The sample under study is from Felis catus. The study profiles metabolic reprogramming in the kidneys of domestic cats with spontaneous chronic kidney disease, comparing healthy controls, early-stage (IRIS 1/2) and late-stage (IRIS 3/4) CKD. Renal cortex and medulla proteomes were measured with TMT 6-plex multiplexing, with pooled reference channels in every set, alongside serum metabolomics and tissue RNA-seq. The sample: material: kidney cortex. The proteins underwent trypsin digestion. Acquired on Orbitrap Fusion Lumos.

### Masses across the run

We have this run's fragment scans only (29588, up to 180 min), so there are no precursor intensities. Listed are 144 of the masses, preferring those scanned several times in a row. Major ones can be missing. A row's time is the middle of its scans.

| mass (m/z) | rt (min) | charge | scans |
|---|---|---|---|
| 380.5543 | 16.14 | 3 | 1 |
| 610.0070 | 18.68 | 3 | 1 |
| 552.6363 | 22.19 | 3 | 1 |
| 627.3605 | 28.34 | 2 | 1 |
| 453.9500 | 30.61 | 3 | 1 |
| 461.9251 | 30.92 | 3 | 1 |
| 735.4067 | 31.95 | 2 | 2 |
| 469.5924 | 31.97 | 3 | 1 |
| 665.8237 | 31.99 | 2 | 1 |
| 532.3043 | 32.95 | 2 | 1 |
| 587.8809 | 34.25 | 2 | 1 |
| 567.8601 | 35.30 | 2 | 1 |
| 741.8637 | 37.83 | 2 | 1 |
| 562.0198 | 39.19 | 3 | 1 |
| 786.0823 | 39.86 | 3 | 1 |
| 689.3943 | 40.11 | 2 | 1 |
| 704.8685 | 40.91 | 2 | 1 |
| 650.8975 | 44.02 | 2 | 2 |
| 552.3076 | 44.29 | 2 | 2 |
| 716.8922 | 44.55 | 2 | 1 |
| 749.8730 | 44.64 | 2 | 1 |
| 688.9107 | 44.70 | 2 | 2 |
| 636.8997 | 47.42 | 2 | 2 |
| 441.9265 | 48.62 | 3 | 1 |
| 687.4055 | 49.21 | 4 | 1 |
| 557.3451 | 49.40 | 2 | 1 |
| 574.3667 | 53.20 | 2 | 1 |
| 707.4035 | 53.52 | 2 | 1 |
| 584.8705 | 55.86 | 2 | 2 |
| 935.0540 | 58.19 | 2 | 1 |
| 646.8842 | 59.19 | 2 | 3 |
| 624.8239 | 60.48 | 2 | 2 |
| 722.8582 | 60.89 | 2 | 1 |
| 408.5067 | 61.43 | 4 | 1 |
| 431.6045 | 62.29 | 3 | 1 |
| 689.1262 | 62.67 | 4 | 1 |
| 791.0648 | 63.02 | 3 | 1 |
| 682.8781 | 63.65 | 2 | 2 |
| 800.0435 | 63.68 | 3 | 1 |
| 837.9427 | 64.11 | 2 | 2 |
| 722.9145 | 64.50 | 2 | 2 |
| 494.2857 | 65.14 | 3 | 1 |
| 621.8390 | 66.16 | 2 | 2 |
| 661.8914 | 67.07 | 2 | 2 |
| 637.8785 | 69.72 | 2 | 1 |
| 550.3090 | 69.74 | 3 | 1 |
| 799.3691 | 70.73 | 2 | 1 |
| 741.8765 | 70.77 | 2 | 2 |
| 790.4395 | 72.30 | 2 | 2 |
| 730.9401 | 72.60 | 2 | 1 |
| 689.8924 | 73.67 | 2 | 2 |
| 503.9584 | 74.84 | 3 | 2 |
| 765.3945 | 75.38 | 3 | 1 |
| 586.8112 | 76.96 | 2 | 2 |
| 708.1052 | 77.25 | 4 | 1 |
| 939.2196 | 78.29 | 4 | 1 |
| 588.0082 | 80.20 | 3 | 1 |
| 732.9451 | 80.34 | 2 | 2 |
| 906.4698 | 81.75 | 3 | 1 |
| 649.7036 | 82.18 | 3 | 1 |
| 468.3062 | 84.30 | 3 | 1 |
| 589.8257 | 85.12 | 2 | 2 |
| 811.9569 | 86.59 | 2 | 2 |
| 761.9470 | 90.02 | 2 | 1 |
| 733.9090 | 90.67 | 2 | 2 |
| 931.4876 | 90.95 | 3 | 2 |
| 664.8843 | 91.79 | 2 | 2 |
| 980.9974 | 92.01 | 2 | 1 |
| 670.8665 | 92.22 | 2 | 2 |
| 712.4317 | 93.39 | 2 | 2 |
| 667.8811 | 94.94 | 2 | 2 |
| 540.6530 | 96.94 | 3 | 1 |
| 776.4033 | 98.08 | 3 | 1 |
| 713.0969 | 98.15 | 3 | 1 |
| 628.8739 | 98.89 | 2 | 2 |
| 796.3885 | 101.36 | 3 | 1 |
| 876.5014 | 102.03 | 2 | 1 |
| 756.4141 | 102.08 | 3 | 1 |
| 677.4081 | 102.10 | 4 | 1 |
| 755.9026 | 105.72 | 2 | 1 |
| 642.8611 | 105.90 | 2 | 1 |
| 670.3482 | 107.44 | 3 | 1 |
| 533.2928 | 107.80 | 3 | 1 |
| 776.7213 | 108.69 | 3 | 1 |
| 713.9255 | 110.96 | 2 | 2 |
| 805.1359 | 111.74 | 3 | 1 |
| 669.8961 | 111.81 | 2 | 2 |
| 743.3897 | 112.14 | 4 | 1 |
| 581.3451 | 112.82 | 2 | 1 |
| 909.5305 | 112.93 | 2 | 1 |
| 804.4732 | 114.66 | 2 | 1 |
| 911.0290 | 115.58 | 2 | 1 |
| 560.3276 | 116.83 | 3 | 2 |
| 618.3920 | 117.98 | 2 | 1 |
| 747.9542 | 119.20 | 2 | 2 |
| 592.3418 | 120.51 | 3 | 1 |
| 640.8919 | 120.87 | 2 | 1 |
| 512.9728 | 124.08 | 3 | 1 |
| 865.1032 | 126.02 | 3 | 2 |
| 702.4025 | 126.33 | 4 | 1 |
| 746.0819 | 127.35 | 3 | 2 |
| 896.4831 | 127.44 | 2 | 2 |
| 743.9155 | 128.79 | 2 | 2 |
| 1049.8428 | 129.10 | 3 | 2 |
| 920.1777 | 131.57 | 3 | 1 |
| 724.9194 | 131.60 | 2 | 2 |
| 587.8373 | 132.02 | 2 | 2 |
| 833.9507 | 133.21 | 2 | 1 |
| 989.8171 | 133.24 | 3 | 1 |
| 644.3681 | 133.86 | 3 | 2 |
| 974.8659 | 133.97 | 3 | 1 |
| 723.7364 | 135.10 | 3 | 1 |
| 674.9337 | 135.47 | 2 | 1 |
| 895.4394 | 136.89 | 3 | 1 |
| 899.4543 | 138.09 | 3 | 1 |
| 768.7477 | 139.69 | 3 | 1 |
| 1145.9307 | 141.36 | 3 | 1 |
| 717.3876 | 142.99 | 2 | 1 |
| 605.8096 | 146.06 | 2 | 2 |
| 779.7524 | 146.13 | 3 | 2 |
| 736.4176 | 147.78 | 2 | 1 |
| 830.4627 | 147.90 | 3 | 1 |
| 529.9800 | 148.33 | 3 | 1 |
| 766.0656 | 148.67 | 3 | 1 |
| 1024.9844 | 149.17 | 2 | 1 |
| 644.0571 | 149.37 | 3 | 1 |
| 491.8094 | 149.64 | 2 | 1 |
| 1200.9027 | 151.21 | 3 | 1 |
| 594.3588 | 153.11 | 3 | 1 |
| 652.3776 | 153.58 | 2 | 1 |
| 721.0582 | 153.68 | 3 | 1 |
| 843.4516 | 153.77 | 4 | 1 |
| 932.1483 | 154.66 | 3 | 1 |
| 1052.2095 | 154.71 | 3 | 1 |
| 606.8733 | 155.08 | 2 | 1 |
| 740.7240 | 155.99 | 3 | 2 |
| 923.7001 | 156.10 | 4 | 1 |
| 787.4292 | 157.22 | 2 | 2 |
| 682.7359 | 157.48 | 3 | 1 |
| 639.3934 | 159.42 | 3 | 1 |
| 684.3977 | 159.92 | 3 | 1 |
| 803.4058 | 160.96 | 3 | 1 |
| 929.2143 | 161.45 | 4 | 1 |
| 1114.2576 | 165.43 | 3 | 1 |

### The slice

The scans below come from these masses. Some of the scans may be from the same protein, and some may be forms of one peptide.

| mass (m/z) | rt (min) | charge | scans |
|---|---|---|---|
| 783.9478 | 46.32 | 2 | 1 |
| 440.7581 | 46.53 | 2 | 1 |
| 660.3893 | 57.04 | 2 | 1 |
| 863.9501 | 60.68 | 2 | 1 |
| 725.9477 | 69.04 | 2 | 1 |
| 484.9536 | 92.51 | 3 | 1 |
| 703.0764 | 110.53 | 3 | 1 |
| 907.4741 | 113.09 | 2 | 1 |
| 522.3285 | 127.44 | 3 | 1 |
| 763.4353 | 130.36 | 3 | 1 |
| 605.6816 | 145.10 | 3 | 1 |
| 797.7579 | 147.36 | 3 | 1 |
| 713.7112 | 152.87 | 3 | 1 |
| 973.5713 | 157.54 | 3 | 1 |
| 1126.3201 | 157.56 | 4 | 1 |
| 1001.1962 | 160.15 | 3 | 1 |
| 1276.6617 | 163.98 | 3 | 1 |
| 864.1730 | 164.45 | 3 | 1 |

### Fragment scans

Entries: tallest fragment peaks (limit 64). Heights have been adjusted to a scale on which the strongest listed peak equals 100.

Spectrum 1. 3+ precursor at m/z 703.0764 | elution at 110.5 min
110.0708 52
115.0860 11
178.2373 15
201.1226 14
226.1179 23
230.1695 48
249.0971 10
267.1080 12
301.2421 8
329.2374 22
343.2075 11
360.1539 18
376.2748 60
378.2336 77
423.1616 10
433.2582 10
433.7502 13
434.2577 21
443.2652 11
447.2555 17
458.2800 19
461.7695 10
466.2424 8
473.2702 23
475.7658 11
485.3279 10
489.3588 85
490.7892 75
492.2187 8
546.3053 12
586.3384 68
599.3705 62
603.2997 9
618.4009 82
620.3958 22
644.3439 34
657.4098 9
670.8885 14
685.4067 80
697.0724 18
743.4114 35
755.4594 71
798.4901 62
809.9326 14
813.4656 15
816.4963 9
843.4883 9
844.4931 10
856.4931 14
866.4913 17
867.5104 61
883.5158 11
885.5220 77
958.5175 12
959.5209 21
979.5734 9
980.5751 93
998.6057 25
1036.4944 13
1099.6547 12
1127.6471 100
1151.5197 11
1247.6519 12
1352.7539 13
Top hit: [+229.1629]-VEQVLSLEPQHELK[+229.1629]
Posterior probability: 99%
From: MSP domain-containing protein (VAPB, A0ABI7WI99)
Fragment matches:
- 110.0708: immonium H
- 201.1226: internal LS
- 226.1179: internal PQ
- 230.1695: intact tag
- 249.0971: internal HE-H2O
- 267.1080: internal HE
- 301.2421: a1
- 329.2374: b1
- 376.2748: y1
- 378.2336: y4(2+)
- 433.2582: y5-H2O(2+)
- 433.7502: y5-NH3(2+)
- 458.2800: b2
- 489.3588: y2
- 490.7892: y6(2+)
- 492.2187: internal EPQH
- 546.3053: y7-H2O(2+)
- 586.3384: b3
- 618.4009: y3
- 657.4098: a4
- 685.4067: b4
- 697.0724: precursor-H2O(3+)
- 755.4594: y4
- 798.4901: b5
- 809.9326: b12(2+)
- 867.5104: b6-H2O
- 883.5158: y5
- 885.5220: b6
- 980.5751: y6
- 998.6057: b7
- 1099.6547: a8
- 1127.6471: b8
- 1352.7539: b10

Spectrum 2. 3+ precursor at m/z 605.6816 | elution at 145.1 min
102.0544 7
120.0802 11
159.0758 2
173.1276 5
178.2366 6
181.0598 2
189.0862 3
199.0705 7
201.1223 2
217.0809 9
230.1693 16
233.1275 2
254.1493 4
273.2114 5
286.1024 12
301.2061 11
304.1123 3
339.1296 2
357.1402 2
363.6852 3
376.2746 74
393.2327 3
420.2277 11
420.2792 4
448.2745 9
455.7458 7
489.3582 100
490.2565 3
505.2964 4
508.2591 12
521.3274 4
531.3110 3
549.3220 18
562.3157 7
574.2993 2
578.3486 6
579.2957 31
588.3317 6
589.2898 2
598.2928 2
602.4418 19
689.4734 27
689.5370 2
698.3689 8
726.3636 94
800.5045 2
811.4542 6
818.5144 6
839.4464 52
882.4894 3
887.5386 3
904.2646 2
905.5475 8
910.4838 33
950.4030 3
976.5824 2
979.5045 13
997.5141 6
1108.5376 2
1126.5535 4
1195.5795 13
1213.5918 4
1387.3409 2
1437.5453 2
Top hit: [+229.1629]-YDAFLASESLIK[+229.1629]
Posterior probability: 99%
From: Ribosomal protein (RPL10A, A0ABI8AAZ4)
Fragment matches:
- 102.0544: immonium E
- 120.0802: immonium F
- 159.0758: internal AS
- 173.1276: internal SL-CO
- 189.0862: internal SE-CO
- 199.0705: internal SE-H2O
- 201.1223: internal SL
- 217.0809: internal SE
- 230.1693: intact tag
- 286.1024: internal SES-H2O
- 304.1123: internal SES
- 376.2746: y1
- 393.2327: b1
- 489.3582: y2
- 508.2591: b2
- 579.2957: b3
- 602.4418: y3
- 689.4734: y4
- 698.3689: a4
- 726.3636: b4
- 800.5045: y5-H2O
- 811.4542: a5
- 818.5144: y5
- 839.4464: b5
- 882.4894: a6
- 887.5386: y6-H2O
- 905.5475: y6
- 910.4838: b6
- 976.5824: y7
- 979.5045: b7-H2O
- 997.5141: b7
- 1108.5376: b8-H2O
- 1126.5535: b8
- 1195.5795: b9-H2O
- 1213.5918: b9

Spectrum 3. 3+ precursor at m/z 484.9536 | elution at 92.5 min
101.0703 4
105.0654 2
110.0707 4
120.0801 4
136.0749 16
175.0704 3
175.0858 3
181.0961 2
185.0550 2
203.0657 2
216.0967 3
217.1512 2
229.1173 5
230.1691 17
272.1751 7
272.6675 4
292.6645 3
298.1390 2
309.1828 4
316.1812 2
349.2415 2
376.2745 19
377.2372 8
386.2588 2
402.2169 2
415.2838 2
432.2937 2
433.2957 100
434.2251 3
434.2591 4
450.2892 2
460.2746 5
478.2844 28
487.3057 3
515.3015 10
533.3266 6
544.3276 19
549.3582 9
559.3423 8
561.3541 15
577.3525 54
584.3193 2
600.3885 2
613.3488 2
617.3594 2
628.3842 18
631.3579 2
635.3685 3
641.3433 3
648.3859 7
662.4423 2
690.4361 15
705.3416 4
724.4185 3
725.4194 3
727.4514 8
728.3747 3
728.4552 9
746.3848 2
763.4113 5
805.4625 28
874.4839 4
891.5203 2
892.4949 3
Top hit: [+229.1629]-FTVLDSQGK[+229.1629]
Posterior probability: 99%
From: UDP-glucose glycoprotein glucosyltransferase 1 (UGGT1, A0ABI7YAP5)
Fragment matches:
- 101.0703: immonium Q
- 120.0801: immonium F
- 175.0704: internal DS-CO
- 185.0550: internal DS-H2O
- 203.0657: internal DS
- 216.0967: internal SQ
- 217.1512: y2(2+)
- 229.1173: internal LD
- 230.1691: intact tag
- 272.6675: y3-NH3(2+)
- 316.1812: y4-NH3(2+)
- 349.2415: a1
- 376.2745: y1
- 377.2372: b1
- 415.2838: y2-H2O
- 433.2957: y2
- 450.2892: a2
- 460.2746: b2-H2O
- 478.2844: b2
- 544.3276: y3-NH3
- 549.3582: a3
- 559.3423: b3-H2O
- 561.3541: y3
- 577.3525: b3
- 631.3579: y4-NH3
- 648.3859: y4
- 662.4423: a4
- 690.4361: b4
- 746.3848: y5-NH3
- 763.4113: y5
- 805.4625: b5
- 874.4839: b6-H2O
- 892.4949: b6

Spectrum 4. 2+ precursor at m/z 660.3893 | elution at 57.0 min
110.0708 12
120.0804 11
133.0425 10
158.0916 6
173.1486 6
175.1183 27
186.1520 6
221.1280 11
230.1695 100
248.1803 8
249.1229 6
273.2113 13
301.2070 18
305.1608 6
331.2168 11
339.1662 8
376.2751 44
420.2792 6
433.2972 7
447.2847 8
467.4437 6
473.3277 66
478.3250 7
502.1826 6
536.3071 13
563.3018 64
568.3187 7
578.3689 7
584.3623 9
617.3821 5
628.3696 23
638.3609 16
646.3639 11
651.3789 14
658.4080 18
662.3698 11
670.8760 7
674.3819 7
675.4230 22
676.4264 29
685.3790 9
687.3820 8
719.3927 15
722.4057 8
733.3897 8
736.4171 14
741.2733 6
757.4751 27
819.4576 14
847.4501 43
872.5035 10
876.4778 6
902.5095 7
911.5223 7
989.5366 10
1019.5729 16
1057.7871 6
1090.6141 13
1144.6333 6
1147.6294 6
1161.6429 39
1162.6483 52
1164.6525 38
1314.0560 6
Top hit: [+229.1629]-AFDVGQPK[+229.1629]
Posterior probability: 99%
From: Insulin like growth factor 2 receptor (IGF2R, A0ABI7ZK70)
Fragment matches:
- 120.0804: immonium F
- 230.1695: intact tag
- 273.2113: a1
- 301.2070: b1
- 376.2751: y1
- 420.2792: a2
- 473.3277: y2
- 563.3018: b3
- 584.3623: y3-NH3
- 651.3789: precursor-H2O(2+)
- 658.4080: y4
- 662.3698: b4
- 719.3927: b5
- 757.4751: y5
- 819.4576: a6
- 847.4501: b6
- 872.5035: y6
- 1019.5729: y7

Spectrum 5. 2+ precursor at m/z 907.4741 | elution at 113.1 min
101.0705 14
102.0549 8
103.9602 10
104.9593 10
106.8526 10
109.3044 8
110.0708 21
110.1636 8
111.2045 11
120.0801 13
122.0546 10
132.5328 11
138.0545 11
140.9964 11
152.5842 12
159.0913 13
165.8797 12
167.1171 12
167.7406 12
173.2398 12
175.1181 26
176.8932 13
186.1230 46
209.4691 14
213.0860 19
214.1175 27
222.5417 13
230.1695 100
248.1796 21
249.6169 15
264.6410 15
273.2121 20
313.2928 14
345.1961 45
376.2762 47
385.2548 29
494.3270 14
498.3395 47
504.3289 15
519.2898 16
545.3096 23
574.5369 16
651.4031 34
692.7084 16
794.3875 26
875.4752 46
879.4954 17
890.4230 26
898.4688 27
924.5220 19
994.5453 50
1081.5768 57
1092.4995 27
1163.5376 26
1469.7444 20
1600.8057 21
Top hit: [+229.1629]-DLSSEEMAAFQK[+229.1629]
Posterior probability: 99%
From: Large ribosomal subunit protein uL11m (MRPL11, A0ABI8AS11)
Fragment matches:
- 101.0705: immonium Q
- 102.0549: immonium E
- 120.0801: immonium F
- 230.1695: intact tag
- 345.1961: b1
- 376.2762: y1
- 504.3289: y2
- 545.3096: b3
- 651.4031: y3
- 890.4230: b6
- 898.4688: precursor-H2O(2+)
- 924.5220: y6
- 1092.4995: b8
- 1163.5376: b9
- 1469.7444: y11

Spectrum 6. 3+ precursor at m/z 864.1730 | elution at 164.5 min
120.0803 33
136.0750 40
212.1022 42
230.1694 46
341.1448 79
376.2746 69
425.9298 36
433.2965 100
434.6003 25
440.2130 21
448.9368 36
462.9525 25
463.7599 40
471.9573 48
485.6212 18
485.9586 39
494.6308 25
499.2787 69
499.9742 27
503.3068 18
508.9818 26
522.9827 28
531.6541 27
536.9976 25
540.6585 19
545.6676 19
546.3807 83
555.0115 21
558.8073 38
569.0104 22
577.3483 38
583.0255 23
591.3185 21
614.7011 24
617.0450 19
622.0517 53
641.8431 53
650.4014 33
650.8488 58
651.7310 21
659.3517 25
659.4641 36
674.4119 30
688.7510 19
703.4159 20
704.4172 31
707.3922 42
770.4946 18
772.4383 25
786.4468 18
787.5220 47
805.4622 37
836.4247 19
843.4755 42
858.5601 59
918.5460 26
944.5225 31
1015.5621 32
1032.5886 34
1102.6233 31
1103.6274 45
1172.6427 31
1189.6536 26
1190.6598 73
Top hit: [+229.1629]-SVENLATATTTLTSLAQLLGK[+229.1629]
Posterior probability: 99%
From: Phosphatidylinositol glycan anchor biosynthesis class S (PIGS, A0ABI7ZIN8)
Fragment matches:
- 230.1694: intact tag
- 376.2746: y1
- 433.2965: y2
- 546.3807: y3
- 659.3517: b4
- 659.4641: y4
- 770.4946: y5-NH3
- 772.4383: b5
- 787.5220: y5
- 843.4755: b6
- 858.5601: y6
- 944.5225: b7
- 1015.5621: b8

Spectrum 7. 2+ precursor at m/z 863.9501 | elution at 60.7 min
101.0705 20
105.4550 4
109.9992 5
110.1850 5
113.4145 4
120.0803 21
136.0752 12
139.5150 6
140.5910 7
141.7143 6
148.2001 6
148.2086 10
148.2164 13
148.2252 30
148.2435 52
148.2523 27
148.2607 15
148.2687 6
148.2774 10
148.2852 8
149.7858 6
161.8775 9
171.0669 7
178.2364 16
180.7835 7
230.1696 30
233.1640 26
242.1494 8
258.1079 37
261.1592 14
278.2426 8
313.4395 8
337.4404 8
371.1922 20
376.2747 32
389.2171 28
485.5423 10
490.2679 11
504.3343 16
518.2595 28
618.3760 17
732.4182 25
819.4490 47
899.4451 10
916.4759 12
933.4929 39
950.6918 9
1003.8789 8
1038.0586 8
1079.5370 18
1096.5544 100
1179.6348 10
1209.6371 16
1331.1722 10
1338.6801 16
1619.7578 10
Top hit: none found

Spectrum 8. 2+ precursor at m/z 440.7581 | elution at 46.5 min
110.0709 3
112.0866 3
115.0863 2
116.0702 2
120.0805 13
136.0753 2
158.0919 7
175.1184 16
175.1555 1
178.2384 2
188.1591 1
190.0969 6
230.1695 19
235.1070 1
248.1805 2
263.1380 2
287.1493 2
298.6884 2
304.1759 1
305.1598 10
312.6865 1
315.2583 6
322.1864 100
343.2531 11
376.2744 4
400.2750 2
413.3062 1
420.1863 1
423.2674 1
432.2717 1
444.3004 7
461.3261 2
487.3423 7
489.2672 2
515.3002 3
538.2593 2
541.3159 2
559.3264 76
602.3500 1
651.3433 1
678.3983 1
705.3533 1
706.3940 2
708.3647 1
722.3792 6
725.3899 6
Top hit: unassigned

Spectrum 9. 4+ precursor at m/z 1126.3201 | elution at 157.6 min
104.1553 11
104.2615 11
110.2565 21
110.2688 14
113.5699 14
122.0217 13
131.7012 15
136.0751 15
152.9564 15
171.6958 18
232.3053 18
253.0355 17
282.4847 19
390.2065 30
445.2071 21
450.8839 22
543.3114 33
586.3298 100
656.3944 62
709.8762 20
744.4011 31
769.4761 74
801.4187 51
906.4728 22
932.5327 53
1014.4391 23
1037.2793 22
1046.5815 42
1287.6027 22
Top hit: [+229.1629]-QGQIIYNWQGAQSTQDEVAASAILTAQLDEELGGTPVQSR
Posterior probability: 90%
From: Gelsolin (GSN, A0ABI7X3H6)
Fragment matches:
- 136.0751: immonium Y
- 390.2065: y3
- 543.3114: b3
- 586.3298: y5
- 656.3944: b4
- 744.4011: y7
- 769.4761: b5
- 801.4187: y8
- 932.5327: b6
- 1046.5815: b7
- 1287.6027: y12

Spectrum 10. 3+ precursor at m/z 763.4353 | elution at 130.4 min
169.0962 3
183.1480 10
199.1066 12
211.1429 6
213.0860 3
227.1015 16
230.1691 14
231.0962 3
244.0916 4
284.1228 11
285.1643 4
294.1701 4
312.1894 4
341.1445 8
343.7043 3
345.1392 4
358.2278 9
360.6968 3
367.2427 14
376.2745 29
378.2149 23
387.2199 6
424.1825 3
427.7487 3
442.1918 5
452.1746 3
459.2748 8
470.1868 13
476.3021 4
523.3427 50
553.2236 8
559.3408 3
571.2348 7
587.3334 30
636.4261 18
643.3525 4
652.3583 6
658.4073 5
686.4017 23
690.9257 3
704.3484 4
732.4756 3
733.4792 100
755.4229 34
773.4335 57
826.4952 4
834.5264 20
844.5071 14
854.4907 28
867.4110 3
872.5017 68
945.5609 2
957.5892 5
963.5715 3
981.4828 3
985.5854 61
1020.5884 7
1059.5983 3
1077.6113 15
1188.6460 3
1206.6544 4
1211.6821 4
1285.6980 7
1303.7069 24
Top hit: [+229.1629]-QTQVSVLPEGGETPLFK[+229.1629]
Posterior probability: 99%
From: Gelsolin (GSN, A0ABI7X3H6)
Fragment matches:
- 183.1480: internal LP-CO
- 199.1066: internal TP
- 211.1429: internal LP
- 213.0860: internal ET-H2O
- 227.1015: internal PE
- 230.1691: intact tag
- 231.0962: internal ET
- 244.0916: internal EGG
- 284.1228: internal PEG
- 312.1894: internal TPL
- 341.1445: internal PEGG
- 345.1392: internal GGET
- 358.2278: b1
- 367.2427: y4(2+)
- 376.2745: y1
- 459.2748: b2
- 470.1868: internal PEGGE
- 523.3427: y2
- 559.3408: a3
- 571.2348: internal PEGGET
- 587.3334: b3
- 636.4261: y3
- 643.3525: y10-H2O(2+)
- 652.3583: y10(2+)
- 658.4073: a4
- 686.4017: b4
- 733.4792: y4
- 755.4229: b5-H2O
- 773.4335: b5
- 834.5264: y5
- 844.5071: a6
- 854.4907: b6-H2O
- 872.5017: b6
- 945.5609: y6-H2O
- 957.5892: a7
- 963.5715: y6
- 985.5854: b7
- 1020.5884: y7
- 1059.5983: y8-H2O
- 1077.6113: y8
- 1188.6460: y9-H2O
- 1206.6544: y9
- 1211.6821: b9
- 1285.6980: y10-H2O
- 1303.7069: y10

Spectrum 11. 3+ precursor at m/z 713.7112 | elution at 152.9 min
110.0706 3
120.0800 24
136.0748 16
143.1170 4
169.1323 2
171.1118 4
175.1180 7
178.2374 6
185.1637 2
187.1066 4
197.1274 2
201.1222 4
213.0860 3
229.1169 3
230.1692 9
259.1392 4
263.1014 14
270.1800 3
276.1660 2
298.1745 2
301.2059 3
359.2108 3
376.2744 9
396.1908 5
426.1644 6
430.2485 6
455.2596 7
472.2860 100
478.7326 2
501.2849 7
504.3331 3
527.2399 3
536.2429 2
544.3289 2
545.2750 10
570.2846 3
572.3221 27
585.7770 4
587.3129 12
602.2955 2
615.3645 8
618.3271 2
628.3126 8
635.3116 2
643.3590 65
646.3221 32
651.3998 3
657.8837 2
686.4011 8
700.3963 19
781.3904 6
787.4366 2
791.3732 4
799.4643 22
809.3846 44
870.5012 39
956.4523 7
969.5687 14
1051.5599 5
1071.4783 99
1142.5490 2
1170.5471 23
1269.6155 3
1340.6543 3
Top hit: [+229.1629]-EGETYFDVVAVIDPVTR
Posterior probability: 99%
From: UDP-glucose glycoprotein glucosyltransferase 1 (UGGT1, A0ABI7YAP5)
Fragment matches:
- 120.0800: immonium F
- 136.0748: immonium Y
- 143.1170: internal VA-CO
- 169.1323: internal PV-CO
- 171.1118: internal VA
- 175.1180: y1
- 197.1274: internal PV
- 201.1222: internal VT
- 213.0860: internal DP
- 229.1169: internal ID
- 230.1692: intact tag
- 259.1392: y2-NH3
- 263.1014: internal FD
- 270.1800: internal VVA
- 276.1660: y2
- 298.1745: internal PVT
- 359.2108: b1
- 426.1644: internal YFD
- 455.2596: y4-NH3
- 472.2860: y4
- 545.2750: b3
- 570.2846: y5-NH3
- 587.3129: y5
- 618.3271: a4
- 628.3126: b4-H2O
- 646.3221: b4
- 700.3963: y6
- 781.3904: a5
- 791.3732: b5-H2O
- 799.4643: y7
- 809.3846: b5
- 870.5012: y8
- 956.4523: b6
- 969.5687: y9
- 1071.4783: b7
- 1142.5490: a8
- 1170.5471: b8
- 1269.6155: b9
- 1340.6543: b10

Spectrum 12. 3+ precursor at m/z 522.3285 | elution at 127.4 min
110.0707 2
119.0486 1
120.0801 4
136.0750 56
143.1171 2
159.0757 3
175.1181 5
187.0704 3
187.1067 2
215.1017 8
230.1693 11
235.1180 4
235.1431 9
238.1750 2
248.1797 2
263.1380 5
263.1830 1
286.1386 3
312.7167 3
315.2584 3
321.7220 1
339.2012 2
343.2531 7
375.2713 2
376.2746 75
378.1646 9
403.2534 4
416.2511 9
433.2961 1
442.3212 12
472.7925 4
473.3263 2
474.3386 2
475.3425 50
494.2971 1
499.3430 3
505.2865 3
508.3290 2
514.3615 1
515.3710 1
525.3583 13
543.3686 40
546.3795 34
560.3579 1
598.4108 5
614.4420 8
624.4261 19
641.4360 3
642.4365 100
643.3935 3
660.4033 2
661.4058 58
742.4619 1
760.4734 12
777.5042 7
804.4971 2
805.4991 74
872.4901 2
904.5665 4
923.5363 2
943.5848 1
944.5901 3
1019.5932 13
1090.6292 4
Top hit: [+229.1629]-LVTVYVDAVK[+229.1629]
Posterior probability: 99%
From: Apolipoprotein A-I (APOA1, A0ABI7YH13)
Fragment matches:
- 136.0750: immonium Y
- 159.0757: internal DA-CO
- 187.0704: internal DA
- 187.1067: internal VD-CO
- 215.1017: internal VD
- 230.1693: intact tag
- 235.1431: internal VY-CO
- 238.1750: y2(2+)
- 263.1380: internal VY
- 286.1386: internal VDA
- 315.2584: a1
- 343.2531: b1
- 376.2746: y1
- 378.1646: internal YVD
- 442.3212: b2
- 475.3425: y2
- 515.3710: a3
- 525.3583: b3-H2O
- 543.3686: b3
- 546.3795: y3
- 614.4420: a4
- 624.4261: b4-H2O
- 642.4365: b4
- 643.3935: y4-H2O
- 661.4058: y4
- 742.4619: y5-H2O
- 760.4734: y5
- 777.5042: a5
- 805.4991: b5
- 904.5665: b6
- 923.5363: y6
- 1019.5932: b7
- 1090.6292: b8

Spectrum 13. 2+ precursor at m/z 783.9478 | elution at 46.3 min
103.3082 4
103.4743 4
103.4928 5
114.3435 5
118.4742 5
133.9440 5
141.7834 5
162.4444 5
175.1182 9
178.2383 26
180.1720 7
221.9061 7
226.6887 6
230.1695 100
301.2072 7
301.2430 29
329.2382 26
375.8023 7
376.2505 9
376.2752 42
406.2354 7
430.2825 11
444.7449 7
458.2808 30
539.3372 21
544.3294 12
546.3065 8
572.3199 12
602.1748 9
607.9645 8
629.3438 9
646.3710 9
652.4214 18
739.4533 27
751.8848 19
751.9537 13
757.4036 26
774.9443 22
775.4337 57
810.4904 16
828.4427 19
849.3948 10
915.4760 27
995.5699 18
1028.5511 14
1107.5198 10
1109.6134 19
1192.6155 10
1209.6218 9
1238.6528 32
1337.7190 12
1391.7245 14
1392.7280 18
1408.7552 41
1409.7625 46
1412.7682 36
Top hit: [+229.1629]-VENGQASLYK[+229.1629]
Posterior probability: 99%
From: Dimethylaniline monooxygenase [N-oxide-forming] (FMO1, A0ABI7WAA9)
Fragment matches:
- 230.1695: intact tag
- 301.2430: a1
- 329.2382: b1
- 376.2752: y1
- 430.2825: a2
- 458.2808: b2
- 539.3372: y2
- 544.3294: a3
- 546.3065: y8-H2O(2+)
- 572.3199: b3
- 629.3438: b4
- 652.4214: y3
- 739.4533: y4
- 757.4036: b5
- 774.9443: precursor-H2O(2+)
- 775.4337: precursor-NH3(2+)
- 810.4904: y5
- 828.4427: b6
- 915.4760: b7
- 995.5699: y7
- 1028.5511: b8
- 1109.6134: y8
- 1238.6528: y9

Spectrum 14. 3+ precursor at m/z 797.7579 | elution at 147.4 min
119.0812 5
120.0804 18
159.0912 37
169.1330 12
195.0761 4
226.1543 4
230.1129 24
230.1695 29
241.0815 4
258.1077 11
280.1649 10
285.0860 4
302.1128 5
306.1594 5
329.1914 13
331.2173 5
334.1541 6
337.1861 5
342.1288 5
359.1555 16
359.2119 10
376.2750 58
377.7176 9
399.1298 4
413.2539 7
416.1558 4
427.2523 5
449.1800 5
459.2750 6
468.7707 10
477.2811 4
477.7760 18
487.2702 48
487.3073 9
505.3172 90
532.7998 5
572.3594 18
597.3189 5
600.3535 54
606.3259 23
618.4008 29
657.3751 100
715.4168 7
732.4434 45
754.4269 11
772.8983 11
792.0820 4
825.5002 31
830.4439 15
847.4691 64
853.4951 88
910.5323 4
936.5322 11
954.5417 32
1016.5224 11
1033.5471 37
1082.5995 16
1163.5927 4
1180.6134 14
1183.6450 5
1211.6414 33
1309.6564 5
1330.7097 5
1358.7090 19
Top hit: [+229.1629]-EQIGPVTQEFWDNLEK[+229.1629]
Posterior probability: 98%
From: Apolipoprotein A-I (APOA1, A0ABI7YH13)
Fragment matches:
- 120.0804: immonium F
- 159.0912: immonium W
- 230.1129: internal TQ
- 230.1695: intact tag
- 258.1077: internal QE
- 302.1128: internal WD
- 306.1594: internal FW-CO
- 331.2173: a1
- 334.1541: internal FW
- 359.1555: internal TQE
- 359.2119: b1
- 376.2750: y1
- 416.1558: internal WDN
- 449.1800: internal FWD
- 459.2750: a2
- 487.2702: b2
- 487.3073: y2-H2O
- 505.3172: y2
- 572.3594: a3
- 600.3535: b3
- 618.4008: y3
- 657.3751: b4
- 715.4168: y4-NH3
- 732.4434: y4
- 754.4269: b5
- 792.0820: precursor-NH3(3+)
- 825.5002: a6
- 830.4439: y5-NH3
- 847.4691: y5
- 853.4951: b6
- 936.5322: b7-H2O
- 954.5417: b7
- 1016.5224: y6-NH3
- 1033.5471: y6
- 1082.5995: b8
- 1163.5927: y7-NH3
- 1180.6134: y7
- 1183.6450: a9
- 1211.6414: b9
- 1309.6564: y8
- 1330.7097: a10
- 1358.7090: b10

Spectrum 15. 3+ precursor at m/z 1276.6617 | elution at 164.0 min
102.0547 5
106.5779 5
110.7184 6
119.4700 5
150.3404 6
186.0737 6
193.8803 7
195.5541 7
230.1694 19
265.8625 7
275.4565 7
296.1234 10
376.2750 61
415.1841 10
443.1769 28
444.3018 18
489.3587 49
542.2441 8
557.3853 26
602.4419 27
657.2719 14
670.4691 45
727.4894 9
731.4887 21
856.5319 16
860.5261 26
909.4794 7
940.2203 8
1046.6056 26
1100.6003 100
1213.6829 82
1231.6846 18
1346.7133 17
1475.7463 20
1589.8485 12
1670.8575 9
Top hit: [+229.1629]-LTIIGEEDLPSEEVDQELIEDGQWEEILK[+229.1629]
Posterior probability: 99%
From: 3'(2'),5'-bisphosphate nucleotidase 1 (BPNT1, A0ABI7W311)
Fragment matches:
- 102.0547: immonium E
- 230.1694: intact tag
- 376.2750: y1
- 415.1841: internal IEDG
- 443.1769: internal PSEE
- 444.3018: b2
- 489.3587: y2
- 542.2441: internal PSEEV
- 557.3853: b3
- 602.4419: y3
- 657.2719: internal PSEEVD
- 670.4691: b4
- 727.4894: b5
- 731.4887: y4
- 856.5319: b6
- 860.5261: y5
- 1046.6056: y6
- 1100.6003: b8
- 1213.6829: b9
- 1231.6846: y8
- 1346.7133: y9
- 1475.7463: y10

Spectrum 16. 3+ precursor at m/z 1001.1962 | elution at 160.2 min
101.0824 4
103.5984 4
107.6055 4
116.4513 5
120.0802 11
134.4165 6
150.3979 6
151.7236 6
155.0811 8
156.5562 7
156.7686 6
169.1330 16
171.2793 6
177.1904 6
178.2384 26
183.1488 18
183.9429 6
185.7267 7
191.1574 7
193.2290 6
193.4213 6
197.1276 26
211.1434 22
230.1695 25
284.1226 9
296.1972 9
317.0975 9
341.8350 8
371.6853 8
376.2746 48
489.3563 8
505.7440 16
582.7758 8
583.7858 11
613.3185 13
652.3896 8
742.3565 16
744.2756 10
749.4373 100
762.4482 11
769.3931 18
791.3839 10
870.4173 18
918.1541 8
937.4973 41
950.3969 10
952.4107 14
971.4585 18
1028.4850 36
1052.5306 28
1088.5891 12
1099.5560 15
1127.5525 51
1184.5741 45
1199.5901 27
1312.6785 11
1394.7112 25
Top hit: [+229.1629]-GYYEQTGVGPLPVVLFN[+0.9840]GMPFEK[+229.1629]
Posterior probability: 99%
From: UDP-glucose glycoprotein glucosyltransferase 1 (UGGT1, A0ABI7YAP5)
Fragment matches:
- 120.0802: immonium F
- 155.0811: internal GP
- 169.1330: internal PV-CO
- 183.1488: internal PL-CO
- 197.1276: internal PV
- 211.1434: internal PL
- 230.1695: intact tag
- 296.1972: internal PVV
- 376.2746: y1
- 613.3185: b3
- 652.3896: y3
- 742.3565: b4
- 749.4373: y4
- 870.4173: b5
- 937.4973: y6
- 971.4585: b6
- 1028.4850: b7
- 1052.5306: y7
- 1099.5560: a8
- 1127.5525: b8
- 1184.5741: b9
- 1199.5901: y8
- 1312.6785: y9
- 1394.7112: b11

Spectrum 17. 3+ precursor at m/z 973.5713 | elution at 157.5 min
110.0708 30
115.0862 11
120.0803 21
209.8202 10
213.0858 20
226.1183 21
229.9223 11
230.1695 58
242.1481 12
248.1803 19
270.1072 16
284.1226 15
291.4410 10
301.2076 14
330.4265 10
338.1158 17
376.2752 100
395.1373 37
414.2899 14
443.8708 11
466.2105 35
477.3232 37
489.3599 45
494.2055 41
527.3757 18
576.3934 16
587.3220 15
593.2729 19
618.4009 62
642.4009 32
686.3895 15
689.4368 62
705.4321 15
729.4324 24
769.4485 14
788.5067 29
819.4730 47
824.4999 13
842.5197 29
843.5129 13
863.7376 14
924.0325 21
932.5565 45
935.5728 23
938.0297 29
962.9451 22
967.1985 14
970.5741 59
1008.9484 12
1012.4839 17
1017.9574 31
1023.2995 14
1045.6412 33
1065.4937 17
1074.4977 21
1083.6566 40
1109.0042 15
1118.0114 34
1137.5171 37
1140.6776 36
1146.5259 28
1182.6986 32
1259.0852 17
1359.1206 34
Top hit: [+229.1629]-ALLDSLQLGPDALTVHLINEVTK[+229.1629]
Posterior probability: 99%
From: Glucosidase II alpha subunit (GANAB, A0ABI8ARR4)
Fragment matches:
- 110.0708: immonium H
- 230.1695: intact tag
- 270.1072: internal GPD
- 284.1226: internal PDA
- 301.2076: b1
- 376.2752: y1
- 414.2899: b2
- 477.3232: y2
- 527.3757: b3
- 576.3934: y3
- 642.4009: b4
- 705.4321: y4
- 729.4324: b5
- 819.4730: y5
- 824.4999: b6-H2O
- 842.5197: b6
- 932.5565: y6
- 970.5741: b7
- 1045.6412: y7
- 1083.6566: b8
- 1140.6776: b9
- 1182.6986: y8

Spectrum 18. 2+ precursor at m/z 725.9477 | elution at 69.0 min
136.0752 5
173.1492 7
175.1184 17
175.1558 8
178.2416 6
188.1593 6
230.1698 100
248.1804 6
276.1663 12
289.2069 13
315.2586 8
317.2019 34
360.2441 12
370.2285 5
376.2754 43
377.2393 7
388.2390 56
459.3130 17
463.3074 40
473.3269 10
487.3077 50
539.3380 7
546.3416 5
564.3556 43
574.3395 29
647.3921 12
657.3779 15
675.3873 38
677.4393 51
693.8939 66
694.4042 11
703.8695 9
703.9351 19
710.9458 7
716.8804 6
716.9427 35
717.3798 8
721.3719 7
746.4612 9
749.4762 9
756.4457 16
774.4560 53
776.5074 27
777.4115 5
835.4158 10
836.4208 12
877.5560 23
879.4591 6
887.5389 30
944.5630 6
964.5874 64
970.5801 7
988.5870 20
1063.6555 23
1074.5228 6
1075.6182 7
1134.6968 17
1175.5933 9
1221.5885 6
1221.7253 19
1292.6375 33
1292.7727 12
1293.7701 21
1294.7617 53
Top hit: [+229.1629]-TRRMLTSK[+229.1629]
Posterior probability: 55%
From: Nucleolar GTP-binding protein 2 (GNL2, A0ABI8AKJ3), if the peptide is right
Fragment matches:
- 230.1698: intact tag
- 376.2754: y1
- 463.3074: y2
- 546.3416: y3-H2O
- 564.3556: y3
- 677.4393: y4
- 716.9427: precursor-H2O(2+)
- 746.4612: a4
- 756.4457: b4-H2O
- 774.4560: b4
- 887.5389: b5
- 964.5874: y6
- 970.5801: b6-H2O
- 988.5870: b6
- 1075.6182: b7

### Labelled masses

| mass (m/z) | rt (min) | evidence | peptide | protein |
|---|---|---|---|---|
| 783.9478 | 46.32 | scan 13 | [+229.1629]-VENGQASLYK[+229.1629] | FMO1 |
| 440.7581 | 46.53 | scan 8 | unlabelled | - |
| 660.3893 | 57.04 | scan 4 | [+229.1629]-AFDVGQPK[+229.1629] | IGF2R |
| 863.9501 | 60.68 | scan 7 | unlabelled | - |
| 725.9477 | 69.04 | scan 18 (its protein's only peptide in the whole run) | [+229.1629]-TRRMLTSK[+229.1629] (uncertain) | GNL2, if the peptide is right (rests on one peptide) |
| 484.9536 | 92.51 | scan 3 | [+229.1629]-FTVLDSQGK[+229.1629] | UGGT1 |
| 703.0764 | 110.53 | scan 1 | [+229.1629]-VEQVLSLEPQHELK[+229.1629] | VAPB |
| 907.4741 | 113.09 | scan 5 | [+229.1629]-DLSSEEMAAFQK[+229.1629] | MRPL11 |
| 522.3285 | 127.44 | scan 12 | [+229.1629]-LVTVYVDAVK[+229.1629] | APOA1 |
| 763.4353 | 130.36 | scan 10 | [+229.1629]-QTQVSVLPEGGETPLFK[+229.1629] | GSN |
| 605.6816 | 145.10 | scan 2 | [+229.1629]-YDAFLASESLIK[+229.1629] | RPL10A |
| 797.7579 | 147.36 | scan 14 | [+229.1629]-EQIGPVTQEFWDNLEK[+229.1629] | APOA1 |
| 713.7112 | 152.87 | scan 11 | [+229.1629]-EGETYFDVVAVIDPVTR | UGGT1 |
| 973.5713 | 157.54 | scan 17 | [+229.1629]-ALLDSLQLGPDALTVHLINEVTK[+229.1629] | GANAB |
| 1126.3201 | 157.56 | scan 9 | [+229.1629]-QGQIIYNWQGAQSTQDEVAASAILTAQLDEELGGTPVQSR | GSN |
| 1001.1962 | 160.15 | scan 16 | [+229.1629]-GYYEQTGVGPLPVVLFN[+0.9840]GMPFEK[+229.1629] | UGGT1 |
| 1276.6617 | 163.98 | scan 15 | [+229.1629]-LTIIGEEDLPSEEVDQELIEDGQWEEILK[+229.1629] | BPNT1 |
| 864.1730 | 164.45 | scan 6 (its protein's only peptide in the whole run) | [+229.1629]-SVENLATATTTLTSLAQLLGK[+229.1629] | PIGS (rests on one peptide) |

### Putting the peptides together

- Scans 3, 11 and 16: 3 peptides of UDP-glucose glycoprotein glucosyltransferase 1 (UGGT1, A0ABI7YAP5). These scans cover residues 621-643, 723-731 and 982-998 of its 1556 residues.
- Scans 9 and 10: 2 peptides of Gelsolin (GSN, A0ABI7X3H6). These scans cover residues 383-399 and 495-534 of its 791 residues.
- Scans 12 and 14: 2 peptides of Apolipoprotein A-I (APOA1, A0ABI7YH13). These scans cover residues 87-96 and 135-150 of its 316 residues.